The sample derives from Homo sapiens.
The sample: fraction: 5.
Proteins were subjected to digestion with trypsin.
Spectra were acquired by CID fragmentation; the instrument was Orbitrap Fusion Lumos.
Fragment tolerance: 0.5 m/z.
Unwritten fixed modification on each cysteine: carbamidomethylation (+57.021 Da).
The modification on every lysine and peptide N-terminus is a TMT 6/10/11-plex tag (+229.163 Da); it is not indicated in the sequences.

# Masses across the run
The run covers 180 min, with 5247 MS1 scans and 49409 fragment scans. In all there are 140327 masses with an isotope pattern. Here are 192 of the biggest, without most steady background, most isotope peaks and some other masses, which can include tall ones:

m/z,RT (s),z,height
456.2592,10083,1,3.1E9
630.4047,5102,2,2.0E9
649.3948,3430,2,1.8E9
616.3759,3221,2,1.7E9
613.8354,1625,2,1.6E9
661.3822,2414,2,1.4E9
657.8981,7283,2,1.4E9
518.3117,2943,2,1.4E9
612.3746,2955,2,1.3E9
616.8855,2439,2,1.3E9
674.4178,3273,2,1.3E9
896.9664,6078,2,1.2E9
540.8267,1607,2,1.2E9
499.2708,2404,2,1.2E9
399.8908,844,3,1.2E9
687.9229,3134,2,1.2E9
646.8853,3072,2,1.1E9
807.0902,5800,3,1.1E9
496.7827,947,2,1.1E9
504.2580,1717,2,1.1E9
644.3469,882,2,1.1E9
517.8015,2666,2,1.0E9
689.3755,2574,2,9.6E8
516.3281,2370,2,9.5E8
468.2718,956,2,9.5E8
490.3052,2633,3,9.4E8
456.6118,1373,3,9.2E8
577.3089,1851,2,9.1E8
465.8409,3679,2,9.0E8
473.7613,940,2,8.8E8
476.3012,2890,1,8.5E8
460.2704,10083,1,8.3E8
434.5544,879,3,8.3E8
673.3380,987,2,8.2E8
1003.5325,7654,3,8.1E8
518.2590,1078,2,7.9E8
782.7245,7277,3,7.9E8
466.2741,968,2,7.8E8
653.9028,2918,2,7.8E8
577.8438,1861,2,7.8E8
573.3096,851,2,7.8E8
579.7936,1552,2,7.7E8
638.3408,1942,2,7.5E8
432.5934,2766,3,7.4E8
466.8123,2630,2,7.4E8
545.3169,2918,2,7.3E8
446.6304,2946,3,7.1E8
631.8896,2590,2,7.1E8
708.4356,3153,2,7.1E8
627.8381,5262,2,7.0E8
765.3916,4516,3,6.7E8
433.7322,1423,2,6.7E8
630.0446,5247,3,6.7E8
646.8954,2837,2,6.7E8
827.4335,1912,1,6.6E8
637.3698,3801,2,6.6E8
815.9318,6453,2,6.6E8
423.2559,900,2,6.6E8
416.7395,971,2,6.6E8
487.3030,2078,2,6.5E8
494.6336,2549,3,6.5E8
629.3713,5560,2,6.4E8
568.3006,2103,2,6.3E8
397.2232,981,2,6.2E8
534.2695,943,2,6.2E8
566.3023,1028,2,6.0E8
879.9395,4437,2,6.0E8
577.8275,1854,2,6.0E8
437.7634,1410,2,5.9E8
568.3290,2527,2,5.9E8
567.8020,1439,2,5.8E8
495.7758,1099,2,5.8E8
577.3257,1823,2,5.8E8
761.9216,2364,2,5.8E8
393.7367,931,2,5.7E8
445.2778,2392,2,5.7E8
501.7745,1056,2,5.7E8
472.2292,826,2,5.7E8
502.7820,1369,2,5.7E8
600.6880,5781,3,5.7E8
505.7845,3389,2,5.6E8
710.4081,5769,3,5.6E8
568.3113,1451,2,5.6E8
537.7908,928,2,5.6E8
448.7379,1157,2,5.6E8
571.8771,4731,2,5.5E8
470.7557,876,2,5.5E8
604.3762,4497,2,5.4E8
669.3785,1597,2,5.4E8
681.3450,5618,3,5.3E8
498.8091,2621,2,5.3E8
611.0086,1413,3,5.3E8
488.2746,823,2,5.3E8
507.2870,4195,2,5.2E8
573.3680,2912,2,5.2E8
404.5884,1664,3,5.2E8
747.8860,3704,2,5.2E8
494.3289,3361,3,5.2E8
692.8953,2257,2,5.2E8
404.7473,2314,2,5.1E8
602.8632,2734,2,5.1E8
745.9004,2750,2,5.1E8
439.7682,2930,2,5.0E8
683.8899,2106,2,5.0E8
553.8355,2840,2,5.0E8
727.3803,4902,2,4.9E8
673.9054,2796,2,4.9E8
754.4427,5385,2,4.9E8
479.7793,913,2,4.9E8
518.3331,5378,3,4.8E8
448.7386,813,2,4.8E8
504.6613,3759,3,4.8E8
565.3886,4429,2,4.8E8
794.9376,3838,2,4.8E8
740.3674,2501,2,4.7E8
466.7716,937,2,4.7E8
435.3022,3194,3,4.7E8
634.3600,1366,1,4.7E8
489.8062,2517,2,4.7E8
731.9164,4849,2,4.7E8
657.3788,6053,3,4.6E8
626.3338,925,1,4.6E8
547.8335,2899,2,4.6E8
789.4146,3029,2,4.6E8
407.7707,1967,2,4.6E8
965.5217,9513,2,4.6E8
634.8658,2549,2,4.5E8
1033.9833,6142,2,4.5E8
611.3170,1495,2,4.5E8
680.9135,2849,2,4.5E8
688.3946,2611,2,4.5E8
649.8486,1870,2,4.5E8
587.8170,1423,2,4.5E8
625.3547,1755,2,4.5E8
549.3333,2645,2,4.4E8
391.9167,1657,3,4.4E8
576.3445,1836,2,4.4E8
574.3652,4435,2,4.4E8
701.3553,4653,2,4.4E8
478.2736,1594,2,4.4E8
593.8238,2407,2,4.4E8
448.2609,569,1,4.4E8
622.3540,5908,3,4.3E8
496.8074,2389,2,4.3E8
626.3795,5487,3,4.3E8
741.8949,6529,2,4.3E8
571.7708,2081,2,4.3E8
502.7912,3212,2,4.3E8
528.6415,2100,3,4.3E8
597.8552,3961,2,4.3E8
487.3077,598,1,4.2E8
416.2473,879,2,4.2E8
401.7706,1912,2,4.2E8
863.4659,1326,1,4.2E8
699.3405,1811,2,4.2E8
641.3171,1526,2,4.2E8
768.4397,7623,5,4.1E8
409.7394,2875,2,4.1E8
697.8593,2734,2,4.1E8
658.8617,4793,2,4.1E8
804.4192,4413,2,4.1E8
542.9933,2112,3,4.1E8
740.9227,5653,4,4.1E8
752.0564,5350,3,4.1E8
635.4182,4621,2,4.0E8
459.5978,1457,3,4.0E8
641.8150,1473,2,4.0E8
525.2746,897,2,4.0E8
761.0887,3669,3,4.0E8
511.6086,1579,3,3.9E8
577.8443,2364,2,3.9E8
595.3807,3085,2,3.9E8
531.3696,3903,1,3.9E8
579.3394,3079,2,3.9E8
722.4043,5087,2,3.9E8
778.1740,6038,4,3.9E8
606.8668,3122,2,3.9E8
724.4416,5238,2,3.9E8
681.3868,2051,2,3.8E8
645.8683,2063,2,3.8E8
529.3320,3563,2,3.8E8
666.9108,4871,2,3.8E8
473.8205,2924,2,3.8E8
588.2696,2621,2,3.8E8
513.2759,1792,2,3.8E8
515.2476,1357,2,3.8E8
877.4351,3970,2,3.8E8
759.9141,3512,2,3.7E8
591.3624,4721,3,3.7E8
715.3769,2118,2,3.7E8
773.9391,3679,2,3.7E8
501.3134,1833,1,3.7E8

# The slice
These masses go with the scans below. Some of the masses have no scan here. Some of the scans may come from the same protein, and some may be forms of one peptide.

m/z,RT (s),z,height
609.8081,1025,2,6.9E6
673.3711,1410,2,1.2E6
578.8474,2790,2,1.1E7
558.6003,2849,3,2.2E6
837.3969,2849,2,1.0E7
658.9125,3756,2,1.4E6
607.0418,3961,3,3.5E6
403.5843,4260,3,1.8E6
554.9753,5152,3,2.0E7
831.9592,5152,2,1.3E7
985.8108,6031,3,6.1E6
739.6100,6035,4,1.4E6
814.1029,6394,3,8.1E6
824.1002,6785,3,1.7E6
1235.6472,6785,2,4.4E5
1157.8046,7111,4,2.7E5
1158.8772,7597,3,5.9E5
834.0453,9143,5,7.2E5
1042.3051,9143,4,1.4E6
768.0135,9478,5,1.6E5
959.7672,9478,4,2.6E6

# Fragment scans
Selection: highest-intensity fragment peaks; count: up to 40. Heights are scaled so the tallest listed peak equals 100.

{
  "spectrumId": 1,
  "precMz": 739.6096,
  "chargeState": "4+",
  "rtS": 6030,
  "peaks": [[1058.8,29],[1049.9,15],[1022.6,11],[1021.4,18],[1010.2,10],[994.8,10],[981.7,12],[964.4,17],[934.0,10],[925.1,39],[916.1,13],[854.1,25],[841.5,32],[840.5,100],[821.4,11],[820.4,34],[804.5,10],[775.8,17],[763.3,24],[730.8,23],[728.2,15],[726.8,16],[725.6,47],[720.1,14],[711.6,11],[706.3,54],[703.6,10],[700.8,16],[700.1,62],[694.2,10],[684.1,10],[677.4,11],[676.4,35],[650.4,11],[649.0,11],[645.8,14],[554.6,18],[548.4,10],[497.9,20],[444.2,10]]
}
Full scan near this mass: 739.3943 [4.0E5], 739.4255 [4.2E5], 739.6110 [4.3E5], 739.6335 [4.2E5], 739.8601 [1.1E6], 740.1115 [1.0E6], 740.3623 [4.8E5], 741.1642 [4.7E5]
Peak identities:
  444.2 b2
  703.6 y14 2+
  706.3 y5
  763.3 y6
  775.8 b13 2+
  804.5 b14 2+
  820.4 y7
  821.4 y7 M+1
  840.5 b6
  841.5 b6 M+1
  854.1 b15 2+
  925.1 y18 2+
  964.4 y9
  981.7 y19 2+
  1010.2 y20 2+
  1021.4 y10
  1022.6 y10 M+1
  1058.8 y21 2+
Top hit: DVPLADPGLDNDVGVEVGGSGGCLEER
Confidence: 90%
From: Mid1-interacting protein 1 (MID1IP1, Q9NPA3)

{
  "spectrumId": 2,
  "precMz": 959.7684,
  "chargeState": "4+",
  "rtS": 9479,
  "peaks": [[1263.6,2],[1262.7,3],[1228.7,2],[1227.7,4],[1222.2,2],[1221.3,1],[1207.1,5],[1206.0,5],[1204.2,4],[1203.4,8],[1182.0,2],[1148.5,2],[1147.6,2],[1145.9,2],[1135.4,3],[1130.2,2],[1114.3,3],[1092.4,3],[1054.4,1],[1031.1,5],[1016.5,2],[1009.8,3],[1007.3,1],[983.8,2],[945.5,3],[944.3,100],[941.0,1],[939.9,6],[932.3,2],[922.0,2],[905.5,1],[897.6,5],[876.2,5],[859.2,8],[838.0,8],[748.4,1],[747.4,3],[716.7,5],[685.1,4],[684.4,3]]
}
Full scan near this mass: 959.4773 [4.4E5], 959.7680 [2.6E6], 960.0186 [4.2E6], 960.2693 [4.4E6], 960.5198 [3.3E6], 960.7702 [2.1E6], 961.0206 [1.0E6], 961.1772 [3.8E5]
Peak identities:
  747.4 b5
  748.4 b5 M+1
  838.0 y12 2+
  1147.6 b9
  1148.5 b9 M+1
  1262.7 b10
  1263.6 b10 M+1
Top hit: GFPTDATLDDIKEWLEDKGQVLNIQM[Oxidation]R
Confidence: 90%
From: Lupus La protein (SSB, P05455)

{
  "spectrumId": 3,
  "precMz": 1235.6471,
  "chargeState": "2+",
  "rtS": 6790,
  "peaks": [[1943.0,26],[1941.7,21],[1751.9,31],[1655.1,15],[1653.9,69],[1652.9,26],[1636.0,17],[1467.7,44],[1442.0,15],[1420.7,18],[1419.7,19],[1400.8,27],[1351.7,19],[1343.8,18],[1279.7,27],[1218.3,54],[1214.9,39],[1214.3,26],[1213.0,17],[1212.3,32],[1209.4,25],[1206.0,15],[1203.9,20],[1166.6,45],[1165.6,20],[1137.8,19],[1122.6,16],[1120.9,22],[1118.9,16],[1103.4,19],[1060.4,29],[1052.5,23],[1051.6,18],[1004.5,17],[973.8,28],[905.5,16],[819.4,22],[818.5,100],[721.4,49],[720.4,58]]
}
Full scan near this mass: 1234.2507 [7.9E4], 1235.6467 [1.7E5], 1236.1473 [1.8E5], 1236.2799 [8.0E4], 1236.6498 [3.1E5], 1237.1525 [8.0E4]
Peak identities:
  720.4 y6
  818.5 b6
  819.4 b6 M+1
  905.5 b7
  1004.5 b8
  1051.6 y9
  1165.6 y10
  1419.7 b12
  1420.7 b12 M+1
  1636.0 b14
  1652.9 y15
Top hit: ISVSSDSVSTLNSEDFVLVSR
Confidence: 90%
From: Rab GTPase-activating protein 1 (RABGAP1, Q9Y3P9)

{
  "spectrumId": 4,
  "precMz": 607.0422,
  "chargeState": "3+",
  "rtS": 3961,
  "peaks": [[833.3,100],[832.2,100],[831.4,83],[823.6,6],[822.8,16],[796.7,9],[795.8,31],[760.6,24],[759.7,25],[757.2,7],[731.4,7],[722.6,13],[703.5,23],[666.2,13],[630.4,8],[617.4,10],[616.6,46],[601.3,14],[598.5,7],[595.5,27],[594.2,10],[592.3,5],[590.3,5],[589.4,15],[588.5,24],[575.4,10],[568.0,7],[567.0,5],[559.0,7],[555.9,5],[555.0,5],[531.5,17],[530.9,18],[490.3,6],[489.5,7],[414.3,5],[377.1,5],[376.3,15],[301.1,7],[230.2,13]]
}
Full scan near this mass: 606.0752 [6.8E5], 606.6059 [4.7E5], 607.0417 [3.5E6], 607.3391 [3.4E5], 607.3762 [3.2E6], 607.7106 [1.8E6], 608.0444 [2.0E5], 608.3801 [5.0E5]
Peak identities:
  301.1 b1
  376.3 y1
  377.1 y1 M+1
  414.3 b2
  489.5 y2
  530.9 y5 2+
  559.0 b6 2+
  588.5 y3
  595.5 y6 2+
  601.3 prec-H2O 3+
  616.6 b7 2+
  630.4 b4
  666.2 b8 2+
  703.5 y4 or y8 2+
  722.6 b9 2+
Top hit: ALSEEKDVLK
Confidence: 99%
From: Centrosomal protein of 55 kDa (CEP55, Q53EZ4)

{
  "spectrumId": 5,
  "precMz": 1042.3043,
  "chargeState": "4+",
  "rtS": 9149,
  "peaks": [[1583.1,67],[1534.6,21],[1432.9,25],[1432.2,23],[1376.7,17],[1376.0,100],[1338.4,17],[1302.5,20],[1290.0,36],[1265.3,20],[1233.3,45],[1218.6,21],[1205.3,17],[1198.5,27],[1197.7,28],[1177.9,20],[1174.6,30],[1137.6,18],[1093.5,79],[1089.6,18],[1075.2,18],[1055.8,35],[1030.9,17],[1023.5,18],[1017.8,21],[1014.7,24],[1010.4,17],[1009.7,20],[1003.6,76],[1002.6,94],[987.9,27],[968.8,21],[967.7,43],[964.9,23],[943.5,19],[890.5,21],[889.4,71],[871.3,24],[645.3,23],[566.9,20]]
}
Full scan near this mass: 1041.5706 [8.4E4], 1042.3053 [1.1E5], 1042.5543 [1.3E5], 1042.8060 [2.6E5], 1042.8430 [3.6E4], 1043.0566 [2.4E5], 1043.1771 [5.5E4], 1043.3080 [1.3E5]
Peak identities:
  566.9 y8 2+
  889.4 b7
  890.5 b7 M+1
  967.7 y13 2+
  1002.6 b8
  1003.6 b8 M+1
  1023.5 y24 3+
  1055.8 y25 3+
  1089.6 y15 2+
  1093.5 y26 3+
  1174.6 b27 3+
  1197.7 y17 2+
  1233.3 y18 2+
  1265.3 y31 3+
  1290.0 y19 2+
  1302.5 b31 3+
  1338.4 y20-H2O 2+
  1376.0 y21 2+
  1432.2 y22 2+
  1534.6 y24 2+
  1583.1 y25 2+
Top hit: GSVTLSDLPGFLGDLASEEDSIEKDKEEAAISR
Confidence: 90%
From: Hamartin (TSC1, Q92574)

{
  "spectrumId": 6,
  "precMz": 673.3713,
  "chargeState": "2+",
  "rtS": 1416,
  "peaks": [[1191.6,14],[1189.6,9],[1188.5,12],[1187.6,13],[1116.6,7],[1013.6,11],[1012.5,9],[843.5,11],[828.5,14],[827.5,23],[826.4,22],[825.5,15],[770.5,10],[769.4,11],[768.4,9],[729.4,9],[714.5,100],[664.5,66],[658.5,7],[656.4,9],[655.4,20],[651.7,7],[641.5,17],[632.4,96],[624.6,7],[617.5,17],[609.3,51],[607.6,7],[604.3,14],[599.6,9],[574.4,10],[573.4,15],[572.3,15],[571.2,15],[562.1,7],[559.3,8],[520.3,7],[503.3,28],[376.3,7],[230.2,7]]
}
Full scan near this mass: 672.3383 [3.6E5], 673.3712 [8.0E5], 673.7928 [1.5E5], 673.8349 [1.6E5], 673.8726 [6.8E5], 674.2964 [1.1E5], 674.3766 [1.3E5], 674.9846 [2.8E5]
Peak identities:
  376.3 y1
  503.3 b3
  520.3 y3
  604.3 a4
  617.5 y4
  632.4 b4
  664.5 prec-H2O 2+
  714.5 y5
  729.4 b5
  825.5 y6-H2O
  826.4 b6
  843.5 y6
Top hit: GSEEPPGSK
Confidence: 99%
From: Hamartin (TSC1, Q92574)

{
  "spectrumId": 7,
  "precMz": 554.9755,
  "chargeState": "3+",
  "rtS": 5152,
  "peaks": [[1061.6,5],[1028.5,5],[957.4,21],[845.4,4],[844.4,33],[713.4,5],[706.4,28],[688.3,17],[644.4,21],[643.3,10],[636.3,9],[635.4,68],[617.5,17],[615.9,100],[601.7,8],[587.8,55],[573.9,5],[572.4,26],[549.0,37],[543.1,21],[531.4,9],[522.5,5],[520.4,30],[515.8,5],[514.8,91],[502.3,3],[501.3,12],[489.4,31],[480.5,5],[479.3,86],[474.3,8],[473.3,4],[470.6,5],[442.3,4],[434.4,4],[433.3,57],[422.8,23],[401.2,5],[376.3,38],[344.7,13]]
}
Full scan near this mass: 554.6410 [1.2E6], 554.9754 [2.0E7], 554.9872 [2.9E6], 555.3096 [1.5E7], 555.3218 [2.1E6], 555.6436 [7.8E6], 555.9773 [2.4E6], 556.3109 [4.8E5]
Peak identities:
  376.3 y1
  401.2 y6-H2O 2+
  422.8 b6 2+
  433.3 y2
  434.4 y2 M+1
  473.3 a3
  479.3 b7 2+
  501.3 b3
  514.8 b8 2+
  520.4 y3
  549.0 prec-H2O 3+
  572.4 b9 2+
  615.9 b10 2+
  635.4 y4
  636.3 y4 M+1
  644.4 b11 2+
  688.3 y5-H2O
  706.4 y5
  713.4 b5
  844.4 b6
  845.4 b6 M+1
  957.4 b7
  1028.5 b8
Top hit: GTIPDMIADSGK
Confidence: 99%
From: NEDD8-activating enzyme E1 regulatory subunit (NAE1, Q13564)

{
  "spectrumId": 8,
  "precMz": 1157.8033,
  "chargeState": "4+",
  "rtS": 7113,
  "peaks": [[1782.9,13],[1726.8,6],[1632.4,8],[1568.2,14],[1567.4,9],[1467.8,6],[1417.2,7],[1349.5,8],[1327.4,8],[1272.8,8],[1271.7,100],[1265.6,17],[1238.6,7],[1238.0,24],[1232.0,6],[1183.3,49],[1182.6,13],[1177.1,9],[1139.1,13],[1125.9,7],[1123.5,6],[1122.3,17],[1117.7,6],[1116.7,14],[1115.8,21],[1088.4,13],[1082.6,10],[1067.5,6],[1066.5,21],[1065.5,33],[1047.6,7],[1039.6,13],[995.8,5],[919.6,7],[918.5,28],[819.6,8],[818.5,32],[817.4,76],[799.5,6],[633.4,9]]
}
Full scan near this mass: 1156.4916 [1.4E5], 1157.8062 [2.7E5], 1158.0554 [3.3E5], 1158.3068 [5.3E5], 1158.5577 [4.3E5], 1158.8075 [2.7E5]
Peak identities:
  633.4 y3
  799.5 y5-H2O
  817.4 y5
  818.5 y5 M+1
  918.5 y6
  919.6 y6 M+1
  1047.6 y7-H2O
  1065.5 y7
  1066.5 y7 M+1
  1115.8 b8
  1116.7 b8 M+1
  1265.6 y9
  1271.7 y20 2+
  1567.4 b27 2+
Top hit: QAFTPIDLPCGSADESPAGDRECQTSLETSIFTPSPCK
Confidence: 90%
From: Hamartin (TSC1, Q92574)

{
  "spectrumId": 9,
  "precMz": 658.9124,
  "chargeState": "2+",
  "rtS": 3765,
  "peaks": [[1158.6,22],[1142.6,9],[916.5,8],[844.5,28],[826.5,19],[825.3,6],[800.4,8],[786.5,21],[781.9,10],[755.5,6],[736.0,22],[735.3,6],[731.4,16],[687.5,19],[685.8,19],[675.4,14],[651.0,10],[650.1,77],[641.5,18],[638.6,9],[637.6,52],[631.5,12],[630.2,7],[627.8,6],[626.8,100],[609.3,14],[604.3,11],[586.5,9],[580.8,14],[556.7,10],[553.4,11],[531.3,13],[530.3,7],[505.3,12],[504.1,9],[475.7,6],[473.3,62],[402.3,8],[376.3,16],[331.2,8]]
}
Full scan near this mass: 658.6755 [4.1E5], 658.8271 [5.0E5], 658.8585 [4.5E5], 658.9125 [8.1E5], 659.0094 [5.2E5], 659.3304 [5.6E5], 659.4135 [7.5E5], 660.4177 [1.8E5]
Peak identities:
  376.3 y1
  402.3 b2
  473.3 y2
  531.3 b3
  586.5 y3
  630.2 b4
  650.1 prec-H2O 2+
  687.5 y4
  731.4 b5
  786.5 y5
  826.5 b6-H2O
  844.5 b6
Top hit: ATEVTLPK
Confidence: 99%
From: Protein downstream neighbor of Son (DONSON, Q9NYP3)

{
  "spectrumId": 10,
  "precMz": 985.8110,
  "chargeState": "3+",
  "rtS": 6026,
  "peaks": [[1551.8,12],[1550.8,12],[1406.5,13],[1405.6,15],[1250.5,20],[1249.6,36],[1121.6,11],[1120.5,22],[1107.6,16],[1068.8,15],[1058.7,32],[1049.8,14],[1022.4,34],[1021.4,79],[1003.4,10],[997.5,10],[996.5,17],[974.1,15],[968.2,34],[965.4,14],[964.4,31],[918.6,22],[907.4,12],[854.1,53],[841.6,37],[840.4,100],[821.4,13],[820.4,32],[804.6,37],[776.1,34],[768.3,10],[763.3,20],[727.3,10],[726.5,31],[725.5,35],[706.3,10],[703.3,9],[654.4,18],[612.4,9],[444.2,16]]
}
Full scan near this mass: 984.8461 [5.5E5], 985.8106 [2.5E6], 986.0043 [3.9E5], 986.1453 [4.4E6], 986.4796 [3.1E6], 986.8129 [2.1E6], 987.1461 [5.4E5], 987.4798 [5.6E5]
The same neutral mass as scan 1, in a different charge state and at about the same time. The peaks in common include scan 1's b15 2+, y5, y6, y7, y9, y10, y14 2+ and y21 2+.
Peak identities:
  444.2 b2
  654.4 b4
  703.3 y14 2+
  706.3 y5
  725.5 b5
  763.3 y6
  776.1 b13 2+
  804.6 b14 2+
  820.4 y7
  821.4 y7 M+1
  840.4 b6
  841.6 b6 M+1
  854.1 b15 2+
  907.4 y8
  918.6 b16 2+
  964.4 y9
  965.4 y9 M+1
  968.2 b17 2+
  996.5 b18 2+
  1003.4 y10-H2O
  1021.4 y10
  1022.4 y10 M+1
  1058.7 y21 2+
  1068.8 b20 2+
  1107.6 b9
  1120.5 y11
  1121.6 y11 M+1
  1249.6 y12
  1250.5 y12 M+1
  1405.6 y14
  1406.5 y14 M+1
  1550.8 b13
  1551.8 b13 M+1
Top hit: DVPLADPGLDNDVGVEVGGSGGCLEER
Confidence: 99%
From: Mid1-interacting protein 1 (MID1IP1, Q9NPA3)

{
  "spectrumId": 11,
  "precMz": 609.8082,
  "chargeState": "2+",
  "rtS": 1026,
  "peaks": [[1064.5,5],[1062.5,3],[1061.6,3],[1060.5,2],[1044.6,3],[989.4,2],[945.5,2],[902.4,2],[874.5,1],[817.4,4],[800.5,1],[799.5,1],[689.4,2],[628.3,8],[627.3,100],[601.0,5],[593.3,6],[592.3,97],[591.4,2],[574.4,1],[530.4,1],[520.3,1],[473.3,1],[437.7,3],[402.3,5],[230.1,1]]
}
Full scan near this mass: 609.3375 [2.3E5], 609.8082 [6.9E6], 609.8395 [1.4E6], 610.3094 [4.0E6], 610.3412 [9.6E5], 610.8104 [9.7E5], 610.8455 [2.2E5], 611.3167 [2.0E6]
Peak identities:
  402.3 y4
  592.3 b3
  593.3 b3 M+1
  601.0 prec-H2O 2+
  627.3 y6
  628.3 y6 M+1
  689.4 b4
  817.4 b5
  874.5 b6
  945.5 b7
  1044.6 b8
Top hit: SCDPQGAVR
Confidence: 99%
From: Agrin (AGRN, O00468)

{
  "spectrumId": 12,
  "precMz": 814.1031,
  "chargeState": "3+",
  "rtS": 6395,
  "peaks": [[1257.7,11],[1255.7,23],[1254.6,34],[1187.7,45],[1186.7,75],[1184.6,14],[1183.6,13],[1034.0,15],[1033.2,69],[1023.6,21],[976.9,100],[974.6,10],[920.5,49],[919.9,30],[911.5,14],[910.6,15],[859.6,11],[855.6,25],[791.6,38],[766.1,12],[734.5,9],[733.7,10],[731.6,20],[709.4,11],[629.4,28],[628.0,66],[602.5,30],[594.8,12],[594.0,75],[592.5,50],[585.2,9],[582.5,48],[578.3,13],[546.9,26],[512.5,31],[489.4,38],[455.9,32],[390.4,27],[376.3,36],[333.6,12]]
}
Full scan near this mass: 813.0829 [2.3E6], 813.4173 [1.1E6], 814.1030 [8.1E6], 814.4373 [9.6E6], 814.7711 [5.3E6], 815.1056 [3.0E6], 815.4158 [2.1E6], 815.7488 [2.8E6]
Peak identities:
  333.6 b4 2+
  376.3 y1
  390.4 b5 2+
  455.9 b6 2+
  489.4 y2
  512.5 b7 2+
  592.5 b8 2+
  594.0 y8 2+
  602.5 y3
  628.0 b9 2+
  629.4 y9 2+
  709.4 y10 2+
  731.6 y4
  733.7 b11 2+
  766.1 y11 2+
  791.6 b12 2+
  855.6 b13 2+
  859.6 y5
  910.6 b6
  919.9 b14 2+
  974.6 y6
  976.9 b15 2+
  1023.6 b7
  1033.2 b16 2+
  1183.6 b8
  1186.7 y8
  1187.7 y8 M+1
  1254.6 b9
  1255.7 b9 M+1
  1257.7 y9
Top hit: LGHELMLCAPDDQELLK
Confidence: 99%
From: HAUS augmin-like complex subunit 7 (HAUS7, Q99871)

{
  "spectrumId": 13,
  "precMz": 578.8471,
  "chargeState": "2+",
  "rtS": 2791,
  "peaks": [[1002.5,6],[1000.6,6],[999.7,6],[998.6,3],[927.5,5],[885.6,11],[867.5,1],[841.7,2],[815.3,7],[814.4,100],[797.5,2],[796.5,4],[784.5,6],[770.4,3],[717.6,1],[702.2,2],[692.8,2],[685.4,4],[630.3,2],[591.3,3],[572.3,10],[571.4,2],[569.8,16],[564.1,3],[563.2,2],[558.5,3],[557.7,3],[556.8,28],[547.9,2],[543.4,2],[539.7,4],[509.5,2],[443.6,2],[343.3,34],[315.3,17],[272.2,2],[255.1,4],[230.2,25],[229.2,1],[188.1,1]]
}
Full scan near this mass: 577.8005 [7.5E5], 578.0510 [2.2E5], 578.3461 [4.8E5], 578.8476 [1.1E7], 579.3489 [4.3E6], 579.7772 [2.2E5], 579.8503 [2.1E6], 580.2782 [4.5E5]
Peak identities:
  255.1 y2-NH3
  272.2 y2
  315.3 a1
  343.3 b1
  509.5 b3-H2O
  569.8 prec-H2O 2+
  630.3 y6
  685.4 b5
  784.5 b6
  796.5 y8-H2O
  814.4 y8
  815.3 y8 M+1
  867.5 b7-H2O
  885.6 b7
Top hit: LPSSAVTPR
Confidence: 99%
From: Agrin (AGRN, O00468)

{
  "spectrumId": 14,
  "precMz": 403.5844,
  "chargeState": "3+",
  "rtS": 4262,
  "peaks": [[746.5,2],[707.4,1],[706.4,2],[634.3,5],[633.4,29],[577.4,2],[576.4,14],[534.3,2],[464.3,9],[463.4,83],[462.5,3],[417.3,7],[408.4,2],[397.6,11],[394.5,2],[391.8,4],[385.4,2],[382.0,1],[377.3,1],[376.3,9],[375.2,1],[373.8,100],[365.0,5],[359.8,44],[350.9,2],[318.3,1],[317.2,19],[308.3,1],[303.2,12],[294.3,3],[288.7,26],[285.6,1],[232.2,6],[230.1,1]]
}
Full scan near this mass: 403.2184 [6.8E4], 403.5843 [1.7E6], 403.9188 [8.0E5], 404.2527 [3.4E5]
Peak identities:
  232.2 y2 2+
  288.7 y3 2+ or b3 2+
  317.2 y4 2+ or b4 2+
  373.8 b5 2+
  376.3 y1
  377.3 y1 M+1
  397.6 prec-H2O 3+
  417.3 b6 2+
  463.4 y2
  464.3 y2 M+1
  576.4 y3
  577.4 y3 M+1
  633.4 b4 or y4
  746.5 b5
Top hit: AQFGISK
Confidence: 98%
From: Thioredoxin domain-containing protein 3 (NME8, Q8N427)

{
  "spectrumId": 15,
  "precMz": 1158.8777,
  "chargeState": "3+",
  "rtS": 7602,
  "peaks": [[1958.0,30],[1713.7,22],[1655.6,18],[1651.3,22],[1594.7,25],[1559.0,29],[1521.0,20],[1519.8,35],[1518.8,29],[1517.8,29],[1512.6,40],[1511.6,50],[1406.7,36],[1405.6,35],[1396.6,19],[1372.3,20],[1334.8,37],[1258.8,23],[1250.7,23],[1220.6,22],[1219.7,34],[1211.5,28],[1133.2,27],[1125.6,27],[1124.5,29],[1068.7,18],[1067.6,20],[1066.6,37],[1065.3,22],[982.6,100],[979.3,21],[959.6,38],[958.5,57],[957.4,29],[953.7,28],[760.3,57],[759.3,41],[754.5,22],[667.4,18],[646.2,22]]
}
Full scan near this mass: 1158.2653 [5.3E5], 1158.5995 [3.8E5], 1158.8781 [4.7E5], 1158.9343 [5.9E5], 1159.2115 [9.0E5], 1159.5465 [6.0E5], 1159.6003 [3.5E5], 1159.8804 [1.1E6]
Peak identities:
  667.4 y5
  754.5 y6
  958.5 y8
  959.6 y8 M+1
  979.3 b17 2+
  982.6 y18 2+
  1124.5 b8
  1211.5 b9 or y23 2+
  1219.7 y10
  1220.6 y10 M+1
  1334.8 y11
  1396.6 b11
  1405.6 y12
  1511.6 b12
  1512.6 b12 M+1
  1518.8 y13
  1559.0 y29 2+
  1655.6 b14
Top hit: EGTFCQTASGQDGSGPFLADFNGFSHLELR
Confidence: 90%
From: Agrin (AGRN, O00468)

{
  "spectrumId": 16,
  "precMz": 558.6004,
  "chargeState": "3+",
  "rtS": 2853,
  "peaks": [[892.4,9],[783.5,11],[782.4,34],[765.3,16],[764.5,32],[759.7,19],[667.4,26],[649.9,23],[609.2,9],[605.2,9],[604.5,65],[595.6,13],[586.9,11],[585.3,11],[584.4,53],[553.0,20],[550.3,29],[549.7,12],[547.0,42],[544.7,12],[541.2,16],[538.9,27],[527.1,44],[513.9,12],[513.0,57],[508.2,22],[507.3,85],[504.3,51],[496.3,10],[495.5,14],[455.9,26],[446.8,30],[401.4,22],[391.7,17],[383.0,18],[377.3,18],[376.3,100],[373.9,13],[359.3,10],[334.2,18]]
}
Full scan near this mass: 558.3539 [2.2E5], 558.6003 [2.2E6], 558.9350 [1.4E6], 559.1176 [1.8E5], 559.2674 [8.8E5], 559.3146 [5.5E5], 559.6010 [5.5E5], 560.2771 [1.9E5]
Peak identities:
  334.2 y3 2+
  359.3 y1-NH3
  373.9 b4-H2O 2+
  376.3 y1
  377.3 y1 M+1
  383.0 b4 2+ or y4-H2O 2+
  391.7 y4 2+
  446.8 b5 2+ or y5-H2O 2+
  455.9 y5 2+
  495.5 b6-H2O 2+
  504.3 b6 2+
  507.3 y2
  508.2 y2 M+1
  584.4 b7 2+
  604.5 b3
  649.9 b8 2+
  667.4 y3
  764.5 b4
  765.3 b4 M+1
  782.4 y4
  783.5 y4 M+1
  892.4 b5
Top hit: LCTCQDCMK
Confidence: 99%
From: Putative E3 ubiquitin-protein ligase UBR7 (UBR7, Q8N806)

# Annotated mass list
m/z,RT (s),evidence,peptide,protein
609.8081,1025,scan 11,SCDPQGAVR,AGRN
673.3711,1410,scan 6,GSEEPPGSK,TSC1
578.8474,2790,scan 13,LPSSAVTPR,AGRN
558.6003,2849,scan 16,LCTCQDCMK,UBR7
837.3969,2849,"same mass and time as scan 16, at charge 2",LCTCQDCMK,UBR7
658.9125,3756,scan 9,ATEVTLPK,DONSON
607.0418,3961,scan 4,ALSEEKDVLK,CEP55
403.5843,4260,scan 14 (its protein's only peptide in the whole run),AQFGISK,NME8 (rests on one peptide)
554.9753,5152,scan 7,GTIPDMIADSGK,NAE1
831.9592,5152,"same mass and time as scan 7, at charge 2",GTIPDMIADSGK,NAE1
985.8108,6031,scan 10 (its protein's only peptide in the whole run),DVPLADPGLDNDVGVEVGGSGGCLEER,MID1IP1 (rests on one peptide)
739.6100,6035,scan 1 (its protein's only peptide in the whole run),DVPLADPGLDNDVGVEVGGSGGCLEER,MID1IP1 (rests on one peptide)
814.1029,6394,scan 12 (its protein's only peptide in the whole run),LGHELMLCAPDDQELLK,HAUS7 (rests on one peptide)
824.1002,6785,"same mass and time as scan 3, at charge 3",ISVSSDSVSTLNSEDFVLVSR,RABGAP1
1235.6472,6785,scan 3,ISVSSDSVSTLNSEDFVLVSR,RABGAP1
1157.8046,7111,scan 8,QAFTPIDLPCGSADESPAGDRECQTSLETSIFTPSPCK,TSC1
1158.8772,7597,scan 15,EGTFCQTASGQDGSGPFLADFNGFSHLELR,AGRN
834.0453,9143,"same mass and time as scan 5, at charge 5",GSVTLSDLPGFLGDLASEEDSIEKDKEEAAISR,TSC1
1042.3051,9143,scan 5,GSVTLSDLPGFLGDLASEEDSIEKDKEEAAISR,TSC1
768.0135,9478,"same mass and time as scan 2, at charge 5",GFPTDATLDDIKEWLEDKGQVLNIQM[Oxidation]R,SSB
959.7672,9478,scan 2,GFPTDATLDDIKEWLEDKGQVLNIQM[Oxidation]R,SSB

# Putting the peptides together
- Scans 5, 6 and 8: 3 peptides of Hamartin (TSC1, Q92574). These scans cover residues 443-484 and 550-587 of its 1164 residues.
- Scans 11, 13 and 15: 3 peptides of Agrin (AGRN, O00468). These scans cover residues 848-856, 1279-1287 and 1620-1649 of its 2068 residues.